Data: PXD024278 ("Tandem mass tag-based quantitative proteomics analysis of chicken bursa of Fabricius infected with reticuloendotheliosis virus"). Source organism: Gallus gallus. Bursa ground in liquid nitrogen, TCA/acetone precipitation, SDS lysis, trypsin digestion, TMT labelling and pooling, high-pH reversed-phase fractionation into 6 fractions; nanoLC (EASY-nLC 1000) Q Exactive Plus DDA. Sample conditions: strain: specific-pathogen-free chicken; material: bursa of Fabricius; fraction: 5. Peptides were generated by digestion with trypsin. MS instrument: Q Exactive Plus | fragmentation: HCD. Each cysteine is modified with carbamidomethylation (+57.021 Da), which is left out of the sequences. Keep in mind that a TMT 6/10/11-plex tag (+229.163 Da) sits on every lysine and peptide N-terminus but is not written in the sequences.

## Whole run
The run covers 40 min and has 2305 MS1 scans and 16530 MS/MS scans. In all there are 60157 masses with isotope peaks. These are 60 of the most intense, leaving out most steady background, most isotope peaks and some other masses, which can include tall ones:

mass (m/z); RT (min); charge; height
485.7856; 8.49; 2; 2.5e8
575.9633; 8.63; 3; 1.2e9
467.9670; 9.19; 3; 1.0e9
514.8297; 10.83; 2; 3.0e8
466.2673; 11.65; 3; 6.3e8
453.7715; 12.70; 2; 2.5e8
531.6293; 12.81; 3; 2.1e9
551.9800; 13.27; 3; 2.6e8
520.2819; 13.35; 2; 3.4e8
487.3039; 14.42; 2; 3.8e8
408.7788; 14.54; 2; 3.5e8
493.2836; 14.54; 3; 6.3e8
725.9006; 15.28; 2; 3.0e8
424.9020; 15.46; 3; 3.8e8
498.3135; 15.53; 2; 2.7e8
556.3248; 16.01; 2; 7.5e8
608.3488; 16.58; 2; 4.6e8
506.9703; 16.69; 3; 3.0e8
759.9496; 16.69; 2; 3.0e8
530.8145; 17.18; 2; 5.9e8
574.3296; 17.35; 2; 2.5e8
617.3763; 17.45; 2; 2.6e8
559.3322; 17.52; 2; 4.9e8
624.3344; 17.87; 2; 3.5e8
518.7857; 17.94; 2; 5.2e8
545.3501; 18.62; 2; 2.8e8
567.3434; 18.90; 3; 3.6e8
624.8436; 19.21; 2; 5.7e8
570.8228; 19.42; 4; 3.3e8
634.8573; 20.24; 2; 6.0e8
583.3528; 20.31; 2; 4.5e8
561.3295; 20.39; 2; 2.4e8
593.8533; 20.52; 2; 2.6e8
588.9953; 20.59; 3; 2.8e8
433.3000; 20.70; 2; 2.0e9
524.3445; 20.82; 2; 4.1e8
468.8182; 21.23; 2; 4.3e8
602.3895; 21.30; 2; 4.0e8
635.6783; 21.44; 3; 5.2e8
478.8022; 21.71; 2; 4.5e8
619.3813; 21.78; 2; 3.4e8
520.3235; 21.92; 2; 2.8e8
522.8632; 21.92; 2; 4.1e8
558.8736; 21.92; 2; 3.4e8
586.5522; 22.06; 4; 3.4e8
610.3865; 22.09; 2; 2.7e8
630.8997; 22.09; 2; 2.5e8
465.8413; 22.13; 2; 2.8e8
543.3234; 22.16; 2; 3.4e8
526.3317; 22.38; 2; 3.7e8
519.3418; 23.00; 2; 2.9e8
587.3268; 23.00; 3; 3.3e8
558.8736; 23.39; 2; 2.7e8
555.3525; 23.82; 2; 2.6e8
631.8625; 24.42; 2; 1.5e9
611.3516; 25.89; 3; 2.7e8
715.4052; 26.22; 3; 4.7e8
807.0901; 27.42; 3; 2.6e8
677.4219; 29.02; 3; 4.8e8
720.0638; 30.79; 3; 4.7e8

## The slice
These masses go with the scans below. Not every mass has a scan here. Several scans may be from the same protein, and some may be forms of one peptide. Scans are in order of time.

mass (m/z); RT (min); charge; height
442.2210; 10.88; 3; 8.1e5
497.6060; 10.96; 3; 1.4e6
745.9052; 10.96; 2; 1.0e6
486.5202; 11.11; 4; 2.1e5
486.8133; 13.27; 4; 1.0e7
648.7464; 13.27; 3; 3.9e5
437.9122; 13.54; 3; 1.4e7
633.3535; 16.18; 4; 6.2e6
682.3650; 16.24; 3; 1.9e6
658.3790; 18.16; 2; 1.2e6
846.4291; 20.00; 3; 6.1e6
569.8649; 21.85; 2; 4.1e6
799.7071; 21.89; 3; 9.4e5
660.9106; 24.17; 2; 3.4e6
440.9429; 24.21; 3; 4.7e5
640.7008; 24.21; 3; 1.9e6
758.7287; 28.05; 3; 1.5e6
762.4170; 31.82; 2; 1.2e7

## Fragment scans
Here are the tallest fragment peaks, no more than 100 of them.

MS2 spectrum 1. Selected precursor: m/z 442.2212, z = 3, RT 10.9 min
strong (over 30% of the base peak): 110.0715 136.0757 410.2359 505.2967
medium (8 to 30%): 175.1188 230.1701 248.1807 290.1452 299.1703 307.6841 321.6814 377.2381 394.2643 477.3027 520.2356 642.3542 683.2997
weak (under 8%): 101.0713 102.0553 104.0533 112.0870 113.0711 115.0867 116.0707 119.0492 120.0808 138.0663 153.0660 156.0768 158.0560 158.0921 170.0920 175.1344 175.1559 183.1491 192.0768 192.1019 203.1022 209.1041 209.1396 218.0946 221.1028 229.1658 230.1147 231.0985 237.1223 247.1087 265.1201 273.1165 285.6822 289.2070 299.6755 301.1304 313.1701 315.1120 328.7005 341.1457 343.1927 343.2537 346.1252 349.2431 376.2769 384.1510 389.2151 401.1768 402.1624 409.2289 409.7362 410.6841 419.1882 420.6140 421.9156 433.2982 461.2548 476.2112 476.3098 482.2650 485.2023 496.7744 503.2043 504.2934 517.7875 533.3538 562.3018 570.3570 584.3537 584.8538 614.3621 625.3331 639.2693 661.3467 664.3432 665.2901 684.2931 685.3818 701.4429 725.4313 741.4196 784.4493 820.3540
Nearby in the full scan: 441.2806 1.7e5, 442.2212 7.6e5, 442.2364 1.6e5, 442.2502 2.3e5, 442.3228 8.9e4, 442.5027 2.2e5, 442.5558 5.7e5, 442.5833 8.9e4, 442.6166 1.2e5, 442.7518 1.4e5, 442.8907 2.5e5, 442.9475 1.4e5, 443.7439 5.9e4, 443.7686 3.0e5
Top candidate: FQHYTEDR (0.99)
Peak assignments: y1 = 175.1188, y2 = 290.1452, y3 = 419.1882, y4 = 520.2356, y5 = 683.2997, y6 = 820.3540, y6++ = 410.6841, b1 = 377.2381, b2 = 505.2967, b3 = 642.3542, b3++ = 321.6814, y1-NH3 = 158.0921, y2-NH3 = 273.1165, y3-H2O = 401.1768, y3-NH3 = 402.1624, y4-NH3 = 503.2043, y5-H2O = 665.2901, b3-NH3 = 625.3331, b3-NH3++ = 313.1701, a1 = 349.2431, a2 = 477.3027, a3 = 614.3621, int(TE-CO) = 203.1022, int(TE) = 231.0985, int(YT-CO) = 237.1223, int(YT-H2O) = 247.1087, int(YT) = 265.1201, int(HY) = 301.1304, int(TED) = 346.1252, imm Q = 101.0713, imm E = 102.0553, imm H = 110.0715, imm R-NH3 = 112.0870, imm F = 120.0808, imm Y = 136.0757, intact tag = 230.1701

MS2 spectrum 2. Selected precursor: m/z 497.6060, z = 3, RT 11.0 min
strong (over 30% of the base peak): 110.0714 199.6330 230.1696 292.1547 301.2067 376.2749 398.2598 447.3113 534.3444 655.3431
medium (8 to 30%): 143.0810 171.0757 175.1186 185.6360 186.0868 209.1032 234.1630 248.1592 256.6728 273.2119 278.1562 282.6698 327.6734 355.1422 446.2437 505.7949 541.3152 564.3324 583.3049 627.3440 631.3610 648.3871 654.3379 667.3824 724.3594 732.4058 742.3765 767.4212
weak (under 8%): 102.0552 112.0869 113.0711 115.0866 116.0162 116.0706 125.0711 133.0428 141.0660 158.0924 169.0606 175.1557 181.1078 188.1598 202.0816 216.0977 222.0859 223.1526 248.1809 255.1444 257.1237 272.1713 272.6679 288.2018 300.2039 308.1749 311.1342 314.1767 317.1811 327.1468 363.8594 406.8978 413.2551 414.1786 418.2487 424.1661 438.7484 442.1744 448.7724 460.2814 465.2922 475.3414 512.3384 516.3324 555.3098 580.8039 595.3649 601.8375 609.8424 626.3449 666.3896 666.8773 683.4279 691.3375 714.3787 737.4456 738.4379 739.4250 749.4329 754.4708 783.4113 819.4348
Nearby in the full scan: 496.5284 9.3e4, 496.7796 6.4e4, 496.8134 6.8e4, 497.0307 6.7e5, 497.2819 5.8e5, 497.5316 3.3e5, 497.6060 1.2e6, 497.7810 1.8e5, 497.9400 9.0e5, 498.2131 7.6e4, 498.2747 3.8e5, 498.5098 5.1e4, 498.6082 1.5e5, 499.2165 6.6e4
Top candidate: APPCSTNSAK (0.99)
Peak assignments: y1 = 376.2749, y2 = 447.3113, y3 = 534.3444, y4 = 648.3871, y5 = 749.4329, b1 = 301.2067, b2 = 398.2598, b4 = 655.3431, b5 = 742.3765, y3-H2O = 516.3324, y4-NH3 = 631.3610, y5-NH3 = 732.4058, y6-NH3 = 819.4348, b5-H2O = 724.3594, a1 = 273.2119, a4 = 627.3440, a5 = 714.3787, int(PPC) = 355.1422, int(PPCS) = 442.1744, imm C(cam) = 133.0428, intact tag = 230.1696

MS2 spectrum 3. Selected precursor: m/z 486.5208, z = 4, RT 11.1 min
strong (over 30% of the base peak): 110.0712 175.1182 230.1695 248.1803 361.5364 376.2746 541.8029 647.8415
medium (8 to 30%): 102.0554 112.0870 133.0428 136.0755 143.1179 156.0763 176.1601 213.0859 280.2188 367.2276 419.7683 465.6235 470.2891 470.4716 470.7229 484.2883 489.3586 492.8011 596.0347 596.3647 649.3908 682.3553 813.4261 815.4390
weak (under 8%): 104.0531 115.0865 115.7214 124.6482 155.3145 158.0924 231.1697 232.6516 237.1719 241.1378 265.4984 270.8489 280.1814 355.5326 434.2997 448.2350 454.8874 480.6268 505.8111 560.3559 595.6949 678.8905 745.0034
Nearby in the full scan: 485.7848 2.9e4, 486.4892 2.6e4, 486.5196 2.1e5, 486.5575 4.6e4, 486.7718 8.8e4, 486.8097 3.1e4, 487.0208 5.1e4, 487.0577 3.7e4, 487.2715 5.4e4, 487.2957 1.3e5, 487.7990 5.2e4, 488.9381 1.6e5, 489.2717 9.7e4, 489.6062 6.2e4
Top candidate: HNKEDPDCIK (0.99)
Peak assignments: y1 = 376.2746, y2 = 489.3586, y3 = 649.3908, b1 = 367.2276, b2++ = 241.1378, b3++ = 419.7683, b3+++ = 280.1814, b4++ = 484.2883, b5++ = 541.8029, b5+++ = 361.5364, b7++ = 647.8415, int(DP) = 213.0859, imm E = 102.0554, imm H = 110.0712, imm C(cam) = 133.0428, intact tag = 230.1695

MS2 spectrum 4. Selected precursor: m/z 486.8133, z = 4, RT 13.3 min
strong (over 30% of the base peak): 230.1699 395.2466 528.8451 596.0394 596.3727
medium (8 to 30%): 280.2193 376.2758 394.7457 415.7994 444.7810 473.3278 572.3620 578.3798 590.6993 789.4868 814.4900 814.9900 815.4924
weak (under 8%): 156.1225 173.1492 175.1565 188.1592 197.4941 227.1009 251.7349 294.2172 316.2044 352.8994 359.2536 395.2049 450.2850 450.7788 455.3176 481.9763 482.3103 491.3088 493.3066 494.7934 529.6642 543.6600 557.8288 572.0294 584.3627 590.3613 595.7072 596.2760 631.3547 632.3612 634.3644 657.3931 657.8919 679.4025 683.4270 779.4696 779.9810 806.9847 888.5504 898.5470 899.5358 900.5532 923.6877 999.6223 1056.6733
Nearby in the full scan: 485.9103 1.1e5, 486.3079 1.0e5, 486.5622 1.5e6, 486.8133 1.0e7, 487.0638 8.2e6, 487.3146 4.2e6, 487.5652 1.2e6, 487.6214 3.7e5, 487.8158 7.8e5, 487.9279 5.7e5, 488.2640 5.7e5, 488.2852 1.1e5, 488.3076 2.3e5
Top candidate: KSDVPEKPK (0.99)
Peak assignments: y1 = 376.2758, y2 = 473.3278, y3++ = 415.7994, y5 = 1056.6733, y5++ = 528.8451, y5+++ = 352.8994, y6++ = 578.3798, y8++ = 679.4025, b1++ = 294.2172, b3 = 789.4868, b3++ = 395.2466, b4 = 888.5504, b4++ = 444.7810, b5++ = 493.3066, b6++ = 557.8288, b7+++ = 491.3088, y1-NH3 = 359.2536, y2-H2O = 455.3176, parent-H2O++++ = 482.3103, int(PE) = 227.1009, int(PEK) = 584.3627, int(VPEK) = 683.4270, intact tag = 230.1699

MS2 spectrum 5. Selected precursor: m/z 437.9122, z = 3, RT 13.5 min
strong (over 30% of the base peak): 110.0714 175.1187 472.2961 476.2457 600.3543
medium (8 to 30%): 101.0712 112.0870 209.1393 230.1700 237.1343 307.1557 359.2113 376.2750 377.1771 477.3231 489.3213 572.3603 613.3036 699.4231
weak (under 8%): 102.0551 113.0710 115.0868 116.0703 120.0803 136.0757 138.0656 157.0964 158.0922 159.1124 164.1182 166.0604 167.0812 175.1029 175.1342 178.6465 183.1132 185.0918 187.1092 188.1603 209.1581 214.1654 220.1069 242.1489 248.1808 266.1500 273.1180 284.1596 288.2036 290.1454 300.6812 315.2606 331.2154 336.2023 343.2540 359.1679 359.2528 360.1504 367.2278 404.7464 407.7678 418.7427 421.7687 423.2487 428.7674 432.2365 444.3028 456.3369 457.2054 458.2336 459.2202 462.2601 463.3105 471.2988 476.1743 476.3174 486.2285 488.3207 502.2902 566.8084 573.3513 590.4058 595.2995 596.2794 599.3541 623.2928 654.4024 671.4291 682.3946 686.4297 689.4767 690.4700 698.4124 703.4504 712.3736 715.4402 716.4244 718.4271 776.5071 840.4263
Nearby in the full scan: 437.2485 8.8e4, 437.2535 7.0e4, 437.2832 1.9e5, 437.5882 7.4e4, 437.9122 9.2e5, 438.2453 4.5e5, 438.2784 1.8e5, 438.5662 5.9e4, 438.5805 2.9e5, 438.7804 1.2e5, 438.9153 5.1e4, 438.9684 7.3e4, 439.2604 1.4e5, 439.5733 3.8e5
Top candidate: ELQVHVSDR (0.99)
Peak assignments: y1 = 175.1187, y2 = 290.1454, y3 = 377.1771, y4 = 476.2457, y5 = 613.3036, y5++ = 307.1557, y6 = 712.3736, y7 = 840.4263, b1 = 359.2113, b2 = 472.2961, b3 = 600.3543, b4 = 699.4231, b5++ = 418.7427, y1-NH3 = 158.0922, y2-NH3 = 273.1180, y3-H2O = 359.1679, y3-NH3 = 360.1504, y4-H2O = 458.2336, y4-NH3 = 459.2202, y5-H2O = 595.2995, y5-NH3 = 596.2794, b4-NH3 = 682.3946, a1 = 331.2154, a2 = 444.3028, a3 = 572.3603, a4 = 671.4291, parent-NH3+++ = 432.2365, int(VS-CO) = 159.1124, int(VS) = 187.1092, int(VH-CO) = 209.1393, int(VH) = 237.1343, int(LQ) = 242.1489, int(VHV) = 336.2023, imm Q = 101.0712, imm E = 102.0551, imm H = 110.0714, imm R-NH3 = 112.0870, intact tag = 230.1700

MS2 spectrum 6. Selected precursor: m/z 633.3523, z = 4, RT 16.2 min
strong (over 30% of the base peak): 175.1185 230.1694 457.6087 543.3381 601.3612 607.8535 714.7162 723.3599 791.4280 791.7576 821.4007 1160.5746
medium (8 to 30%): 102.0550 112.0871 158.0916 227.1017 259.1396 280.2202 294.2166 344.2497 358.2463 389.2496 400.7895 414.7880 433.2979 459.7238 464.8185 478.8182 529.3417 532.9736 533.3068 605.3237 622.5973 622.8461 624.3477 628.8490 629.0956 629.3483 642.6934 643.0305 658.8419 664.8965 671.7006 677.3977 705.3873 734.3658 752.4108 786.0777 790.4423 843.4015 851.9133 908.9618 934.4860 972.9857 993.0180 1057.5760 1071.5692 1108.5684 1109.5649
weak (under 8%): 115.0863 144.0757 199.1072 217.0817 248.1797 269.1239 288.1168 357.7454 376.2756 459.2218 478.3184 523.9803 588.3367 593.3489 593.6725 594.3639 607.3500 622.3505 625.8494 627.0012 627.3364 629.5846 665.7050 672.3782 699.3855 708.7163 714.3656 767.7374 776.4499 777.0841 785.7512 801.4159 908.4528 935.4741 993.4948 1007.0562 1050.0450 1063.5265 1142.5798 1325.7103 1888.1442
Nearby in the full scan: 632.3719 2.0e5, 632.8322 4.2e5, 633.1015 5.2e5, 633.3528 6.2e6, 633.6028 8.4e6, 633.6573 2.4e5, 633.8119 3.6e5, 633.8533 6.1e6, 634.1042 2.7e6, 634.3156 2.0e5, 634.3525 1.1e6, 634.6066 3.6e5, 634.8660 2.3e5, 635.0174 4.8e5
Top candidate: KQLQEERPELSESELTR (0.99)
Peak assignments: y1 = 175.1185, y3 = 389.2496, y5 = 605.3237, y6 = 734.3658, y7 = 821.4007, y8 = 934.4860, y9 = 1063.5265, y10 = 1160.5746, y11++ = 658.8419, y12++ = 723.3599, y14++ = 851.9133, y15++ = 908.4528, b1++ = 294.2166, b2++ = 358.2463, b3++ = 414.7880, b4++ = 478.8182, b5++ = 543.3381, b6++ = 607.8535, b7+++ = 457.6087, b9+++ = 532.9736, b12+++ = 642.6934, b13++ = 1007.0562, b13+++ = 671.7006, b14++ = 1071.5692, b14+++ = 714.7162, b15+++ = 752.4108, y1-NH3 = 158.0916, y2-NH3 = 259.1396, y14-NH3++ = 843.4015, b7-NH3++ = 677.3977, b9-NH3++ = 790.4423, parent-H2O++++ = 628.8490, parent-NH3++++ = 629.0956, int(PE-CO) = 199.1072, int(SE) = 217.0817, int(PE) = 227.1017, imm E = 102.0550, imm R-NH3 = 112.0871, intact tag = 230.1694, b9+++ M+1 = 533.3068, parent-NH3++++ M+1 = 629.3483, b12+++ M+1 = 643.0305, y15++ M+1 = 908.9618

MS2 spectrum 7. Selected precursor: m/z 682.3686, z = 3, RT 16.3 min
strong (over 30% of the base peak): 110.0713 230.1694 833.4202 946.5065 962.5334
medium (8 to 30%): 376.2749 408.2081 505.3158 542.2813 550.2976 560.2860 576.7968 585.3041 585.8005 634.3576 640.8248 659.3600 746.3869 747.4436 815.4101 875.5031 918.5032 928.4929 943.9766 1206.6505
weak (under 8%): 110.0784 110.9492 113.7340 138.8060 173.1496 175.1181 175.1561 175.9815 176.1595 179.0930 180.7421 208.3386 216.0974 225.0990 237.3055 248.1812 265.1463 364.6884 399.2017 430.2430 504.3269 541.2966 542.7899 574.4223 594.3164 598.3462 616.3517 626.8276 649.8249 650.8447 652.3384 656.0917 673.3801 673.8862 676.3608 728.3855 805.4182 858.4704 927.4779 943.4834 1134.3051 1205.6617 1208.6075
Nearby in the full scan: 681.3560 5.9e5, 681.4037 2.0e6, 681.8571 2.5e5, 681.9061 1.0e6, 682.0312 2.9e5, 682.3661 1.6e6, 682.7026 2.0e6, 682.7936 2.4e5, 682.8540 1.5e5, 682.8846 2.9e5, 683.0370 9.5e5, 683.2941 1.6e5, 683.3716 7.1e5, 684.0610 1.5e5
Top candidate: NSEVSSLHSQLEEK (0.99)
Peak assignments: y1 = 376.2749, y2 = 505.3158, y3 = 634.3576, y4 = 747.4436, y5 = 875.5031, y6 = 962.5334, y7++ = 550.2976, b3 = 560.2860, b4 = 659.3600, b5 = 746.3869, b6 = 833.4202, b7 = 946.5065, b8++ = 542.2813, b9++ = 585.8005, b10++ = 649.8249, y3-H2O = 616.3517, y5-NH3 = 858.4704, y7-H2O++ = 541.2966, b5-H2O = 728.3855, b6-H2O = 815.4101, b7-H2O = 928.4929, b9-H2O++ = 576.7968, b10-H2O++ = 640.8248, a6 = 805.4182, a7 = 918.5032, parent-H2O+++ = 676.3608, int(SQ) = 216.0974, int(HS) = 225.0990, imm H = 110.0713, intact tag = 230.1694

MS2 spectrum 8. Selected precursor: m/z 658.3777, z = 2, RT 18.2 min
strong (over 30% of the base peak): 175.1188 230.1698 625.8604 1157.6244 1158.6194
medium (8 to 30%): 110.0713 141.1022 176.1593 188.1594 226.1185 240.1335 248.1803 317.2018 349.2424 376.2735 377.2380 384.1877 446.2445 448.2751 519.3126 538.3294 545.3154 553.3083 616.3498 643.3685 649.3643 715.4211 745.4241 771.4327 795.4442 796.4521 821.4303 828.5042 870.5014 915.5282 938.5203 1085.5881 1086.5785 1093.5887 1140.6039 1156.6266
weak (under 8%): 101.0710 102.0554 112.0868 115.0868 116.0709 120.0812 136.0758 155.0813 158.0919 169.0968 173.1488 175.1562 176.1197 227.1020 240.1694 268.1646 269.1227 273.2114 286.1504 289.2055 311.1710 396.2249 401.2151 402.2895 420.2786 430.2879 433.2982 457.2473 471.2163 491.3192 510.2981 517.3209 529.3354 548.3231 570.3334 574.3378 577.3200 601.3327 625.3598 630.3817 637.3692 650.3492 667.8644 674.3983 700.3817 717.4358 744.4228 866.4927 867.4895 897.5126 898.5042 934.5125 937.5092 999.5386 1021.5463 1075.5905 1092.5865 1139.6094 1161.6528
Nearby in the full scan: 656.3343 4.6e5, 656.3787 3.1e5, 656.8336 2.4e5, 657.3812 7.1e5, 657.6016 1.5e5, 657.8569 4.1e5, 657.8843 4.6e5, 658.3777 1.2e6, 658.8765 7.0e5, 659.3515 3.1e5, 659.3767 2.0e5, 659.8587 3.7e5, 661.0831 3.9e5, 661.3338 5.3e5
Top candidate: SEVAVLSPER (0.99)
Peak assignments: y1 = 175.1188, y3 = 401.2151, y5 = 601.3327, y7 = 771.4327, y8 = 870.5014, y9 = 999.5386, b1 = 317.2018, b2 = 446.2445, b3 = 545.3154, b4 = 616.3498, b5 = 715.4211, b6 = 828.5042, b7 = 915.5282, y1-NH3 = 158.0919, y2-H2O = 286.1504, y3-NH3 = 384.1877, y4-NH3 = 471.2163, b7-H2O = 897.5126, a1 = 289.2055, a3 = 517.3209, parent-H2O++ = 649.3643, imm E = 102.0554, imm R-NH3 = 112.0868, intact tag = 230.1698

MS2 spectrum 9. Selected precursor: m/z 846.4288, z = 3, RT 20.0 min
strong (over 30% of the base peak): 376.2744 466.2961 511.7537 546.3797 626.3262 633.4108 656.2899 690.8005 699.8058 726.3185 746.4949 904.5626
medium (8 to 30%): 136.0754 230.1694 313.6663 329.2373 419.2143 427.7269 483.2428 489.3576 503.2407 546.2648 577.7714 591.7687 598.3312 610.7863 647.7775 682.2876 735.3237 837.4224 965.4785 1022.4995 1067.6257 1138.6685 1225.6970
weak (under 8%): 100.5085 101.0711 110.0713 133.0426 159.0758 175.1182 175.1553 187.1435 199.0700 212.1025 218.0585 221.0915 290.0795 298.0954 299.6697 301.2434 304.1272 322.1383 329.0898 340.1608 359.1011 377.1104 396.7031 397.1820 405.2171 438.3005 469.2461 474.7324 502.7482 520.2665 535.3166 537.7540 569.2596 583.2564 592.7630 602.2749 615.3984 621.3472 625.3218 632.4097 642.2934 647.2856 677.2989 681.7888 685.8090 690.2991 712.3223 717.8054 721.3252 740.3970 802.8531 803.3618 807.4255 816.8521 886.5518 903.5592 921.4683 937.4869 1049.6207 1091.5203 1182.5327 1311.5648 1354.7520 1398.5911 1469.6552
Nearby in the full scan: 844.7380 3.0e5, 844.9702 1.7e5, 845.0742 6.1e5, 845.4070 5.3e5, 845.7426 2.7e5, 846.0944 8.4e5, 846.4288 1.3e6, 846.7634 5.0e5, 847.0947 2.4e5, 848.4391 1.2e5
Top candidate: VHCPNQGCESAYGTLSGLK via the M+1 peak (0.99)
Peak assignments: y1 = 376.2744, y2 = 489.3576, y3 = 546.3797, y4 = 633.4108, y5 = 746.4949, y7 = 904.5626, y8 = 1067.6257, y9 = 1138.6685, y10 = 1225.6970, b1 = 329.2373, b2 = 466.2961, b3 = 626.3262, b3++ = 313.6663, b5 = 837.4224, b5++ = 419.2143, b6 = 965.4785, b6++ = 483.2428, b7 = 1022.4995, b7++ = 511.7537, b8 = 1182.5327, b8++ = 591.7687, b9 = 1311.5648, b9++ = 656.2899, b10++ = 699.8058, b11++ = 735.3237, b12++ = 816.8521, y4-H2O = 615.3984, y7-H2O = 886.5518, y8-H2O = 1049.6207, b6-NH3++ = 474.7324, b7-H2O++ = 502.7482, b7-NH3++ = 503.2407, b8-NH3++ = 583.2564, b9-H2O++ = 647.2856, b9-NH3++ = 647.7775, b10-H2O++ = 690.8005, b11-H2O++ = 726.3185, a1 = 301.2434, a2 = 438.3005, a3 = 598.3312, a6 = 937.4869, int(SA) = 159.0758, int(PN) = 212.1025, int(GC) = 218.0585, int(YG) = 221.0915, int(CE) = 290.0795, int(HC) = 298.0954, int(SAY-H2O) = 304.1272, int(SAY) = 322.1383, int(PNQ) = 340.1608, int(CES-H2O) = 359.1011, int(CES) = 377.1104, int(PNQG) = 397.1820, imm Q = 101.0711, imm H = 110.0713, imm C(cam) = 133.0426, imm Y = 136.0754, intact tag = 230.1694

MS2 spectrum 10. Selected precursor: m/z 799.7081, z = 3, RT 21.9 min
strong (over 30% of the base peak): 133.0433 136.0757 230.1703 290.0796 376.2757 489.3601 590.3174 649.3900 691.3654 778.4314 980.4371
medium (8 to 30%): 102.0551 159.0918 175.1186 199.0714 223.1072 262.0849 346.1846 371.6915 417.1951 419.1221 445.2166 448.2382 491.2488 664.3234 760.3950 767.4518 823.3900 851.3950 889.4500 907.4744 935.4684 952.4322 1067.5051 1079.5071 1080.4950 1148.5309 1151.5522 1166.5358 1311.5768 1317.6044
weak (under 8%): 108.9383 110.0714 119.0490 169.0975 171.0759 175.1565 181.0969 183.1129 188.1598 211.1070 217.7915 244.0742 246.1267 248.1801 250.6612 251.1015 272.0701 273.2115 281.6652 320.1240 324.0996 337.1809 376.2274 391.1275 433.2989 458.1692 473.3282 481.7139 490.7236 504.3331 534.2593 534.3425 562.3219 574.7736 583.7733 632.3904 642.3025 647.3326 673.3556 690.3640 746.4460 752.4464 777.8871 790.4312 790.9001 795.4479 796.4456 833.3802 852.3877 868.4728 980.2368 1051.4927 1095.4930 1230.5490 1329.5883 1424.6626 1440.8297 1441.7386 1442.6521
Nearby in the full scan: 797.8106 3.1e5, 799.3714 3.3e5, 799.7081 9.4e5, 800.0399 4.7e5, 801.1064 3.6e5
Top candidate: TCVTCEVSYCEECLK via the M+1 peak (0.99)
Peak assignments: y1 = 376.2757, y2 = 489.3601, y3 = 649.3900, y4 = 778.4314, y5 = 907.4744, y6 = 1067.5051, y6++ = 534.2593, y8 = 1317.6044, b2 = 491.2488, b3 = 590.3174, b4 = 691.3654, b5 = 851.3950, b6 = 980.4371, b7 = 1079.5071, b8 = 1166.5358, b4-H2O = 673.3556, b5-H2O = 833.3802, b8-H2O = 1148.5309, a3 = 562.3219, int(SY-CO) = 223.1072, int(TC-H2O) = 244.0742, int(SY) = 251.1015, int(TC) = 262.0849, int(CE-H2O) = 272.0701, int(CE) = 290.0796, int(YC) = 324.0996, int(TCE) = 391.1275, int(CEE) = 419.1221, imm E = 102.0551, imm C(cam) = 133.0433, imm Y = 136.0757, intact tag = 230.1703

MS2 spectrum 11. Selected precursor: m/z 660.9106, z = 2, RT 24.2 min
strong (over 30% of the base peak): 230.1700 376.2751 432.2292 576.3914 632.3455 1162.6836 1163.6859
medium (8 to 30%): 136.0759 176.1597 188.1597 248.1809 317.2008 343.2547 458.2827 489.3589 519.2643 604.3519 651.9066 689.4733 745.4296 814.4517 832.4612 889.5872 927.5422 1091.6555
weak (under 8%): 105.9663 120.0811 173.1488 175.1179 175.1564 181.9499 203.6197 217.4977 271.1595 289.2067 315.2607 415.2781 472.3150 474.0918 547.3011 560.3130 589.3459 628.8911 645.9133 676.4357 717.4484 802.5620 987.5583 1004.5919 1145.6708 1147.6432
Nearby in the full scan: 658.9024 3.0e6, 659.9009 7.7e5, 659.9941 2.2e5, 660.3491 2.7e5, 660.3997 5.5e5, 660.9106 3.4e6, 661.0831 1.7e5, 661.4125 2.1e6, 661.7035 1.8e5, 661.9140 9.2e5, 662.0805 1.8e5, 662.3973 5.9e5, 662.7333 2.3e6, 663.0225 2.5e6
Top candidate: LDSSLSLK (0.85)
Peak assignments: y1 = 376.2751, y2 = 489.3589, y3 = 576.3914, y4 = 689.4733, b1 = 343.2547, b2 = 458.2827, b4 = 632.3455, b5 = 745.4296, b6 = 832.4612, b6-H2O = 814.4517, b7-H2O = 927.5422, a1 = 315.2607, a4 = 604.3519, parent-H2O++ = 651.9066, intact tag = 230.1700

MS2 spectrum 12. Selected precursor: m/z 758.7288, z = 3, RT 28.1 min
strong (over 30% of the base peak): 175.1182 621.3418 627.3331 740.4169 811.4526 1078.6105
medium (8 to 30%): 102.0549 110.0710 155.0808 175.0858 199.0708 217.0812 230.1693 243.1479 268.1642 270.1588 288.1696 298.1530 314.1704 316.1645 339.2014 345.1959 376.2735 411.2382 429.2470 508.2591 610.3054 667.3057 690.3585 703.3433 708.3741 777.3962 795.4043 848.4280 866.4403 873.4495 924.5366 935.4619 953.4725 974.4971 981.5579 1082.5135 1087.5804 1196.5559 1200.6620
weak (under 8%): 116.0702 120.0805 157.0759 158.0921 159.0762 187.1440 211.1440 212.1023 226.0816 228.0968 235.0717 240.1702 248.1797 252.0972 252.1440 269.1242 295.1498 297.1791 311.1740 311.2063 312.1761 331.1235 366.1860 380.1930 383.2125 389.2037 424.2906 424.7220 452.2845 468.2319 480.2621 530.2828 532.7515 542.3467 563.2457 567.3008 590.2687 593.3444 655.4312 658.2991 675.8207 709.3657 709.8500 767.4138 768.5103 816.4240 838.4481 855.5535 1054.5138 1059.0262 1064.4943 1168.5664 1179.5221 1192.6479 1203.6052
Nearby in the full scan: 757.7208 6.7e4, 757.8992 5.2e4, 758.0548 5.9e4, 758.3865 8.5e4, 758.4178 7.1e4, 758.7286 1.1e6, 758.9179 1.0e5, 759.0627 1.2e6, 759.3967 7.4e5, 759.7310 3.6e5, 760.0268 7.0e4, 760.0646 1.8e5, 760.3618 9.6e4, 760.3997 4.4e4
Top candidate: DYLSSASENPGLALPFAHR (0.99)
Peak assignments: y1 = 175.1182, y2 = 312.1761, y3 = 383.2125, y4 = 530.2828, y5 = 627.3331, y5++ = 314.1704, y6 = 740.4169, y7 = 811.4526, y8 = 924.5366, y9 = 981.5579, y10 = 1078.6105, y11 = 1192.6479, b1 = 345.1959, b2 = 508.2591, b3 = 621.3418, b4 = 708.3741, b5 = 795.4043, b6 = 866.4403, b7 = 953.4725, b8 = 1082.5135, b9 = 1196.5559, y1-NH3 = 158.0921, y2-NH3 = 295.1498, y3-NH3 = 366.1860, y5-NH3 = 610.3054, b4-H2O = 690.3585, b5-H2O = 777.3962, b6-H2O = 848.4280, b7-H2O = 935.4619, b9-NH3 = 1179.5221, a2 = 480.2621, a3 = 593.3444, a5 = 767.4138, a6 = 838.4481, a8 = 1054.5138, a9 = 1168.5664, int(PG) = 155.0808, int(SA) = 159.0762, int(SE-H2O) = 199.0708, int(LP) = 211.1440, int(NP) = 212.1023, int(SE) = 217.0812, int(PGL) = 268.1642, int(NPG) = 269.1242, int(PFA) = 316.1645, int(SEN) = 331.1235, int(PGLA) = 339.2014, int(ALPF) = 429.2470, int(PGLAL) = 452.2845, imm E = 102.0549, imm H = 110.0710, imm F = 120.0805, intact tag = 230.1693

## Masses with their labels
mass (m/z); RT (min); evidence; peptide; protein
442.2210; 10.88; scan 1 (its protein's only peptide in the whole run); FQHYTEDR; ABCA3 (rests on one peptide)
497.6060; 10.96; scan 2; APPCSTNSAK; UBTF
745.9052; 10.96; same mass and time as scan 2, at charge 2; APPCSTNSAK; UBTF
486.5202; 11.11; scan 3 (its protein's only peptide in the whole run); HNKEDPDCIK; TTC17 (rests on one peptide)
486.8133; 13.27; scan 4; KSDVPEKPK; UBTF
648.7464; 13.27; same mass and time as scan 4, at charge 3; KSDVPEKPK; UBTF
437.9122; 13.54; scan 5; ELQVHVSDR; MYO1G
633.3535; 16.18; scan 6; KQLQEERPELSESELTR; UBTF
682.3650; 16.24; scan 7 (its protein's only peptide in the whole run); NSEVSSLHSQLEEK; CEP55 (rests on one peptide)
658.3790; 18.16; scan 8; SEVAVLSPER; MAP3K1
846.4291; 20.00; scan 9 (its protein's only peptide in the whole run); VHCPNQGCESAYGTLSGLK via the M+1 peak; ZNF512 (rests on one peptide)
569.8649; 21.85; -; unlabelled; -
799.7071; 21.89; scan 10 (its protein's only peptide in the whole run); TCVTCEVSYCEECLK via the M+1 peak; MID1 (rests on one peptide)
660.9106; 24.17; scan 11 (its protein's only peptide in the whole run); LDSSLSLK; KIF7 (rests on one peptide)
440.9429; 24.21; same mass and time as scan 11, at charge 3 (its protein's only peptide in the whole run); LDSSLSLK; KIF7 (rests on one peptide)
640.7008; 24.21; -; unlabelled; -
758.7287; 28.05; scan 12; DYLSSASENPGLALPFAHR; MYO1G
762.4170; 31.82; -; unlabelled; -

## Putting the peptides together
- Scans 2, 4 and 6: 3 peptides of Nucleolar transcription factor 1 (UBTF, A0A8V1A889). These scans cover residues 166-174, 397-413 and 524-533 of its 774 residues.
- Scans 5 and 12: 2 peptides of Unconventional myosin-Ig (MYO1G, Q5ZMC2). These scans cover residues 827-845 and 960-968 of its 1007 residues.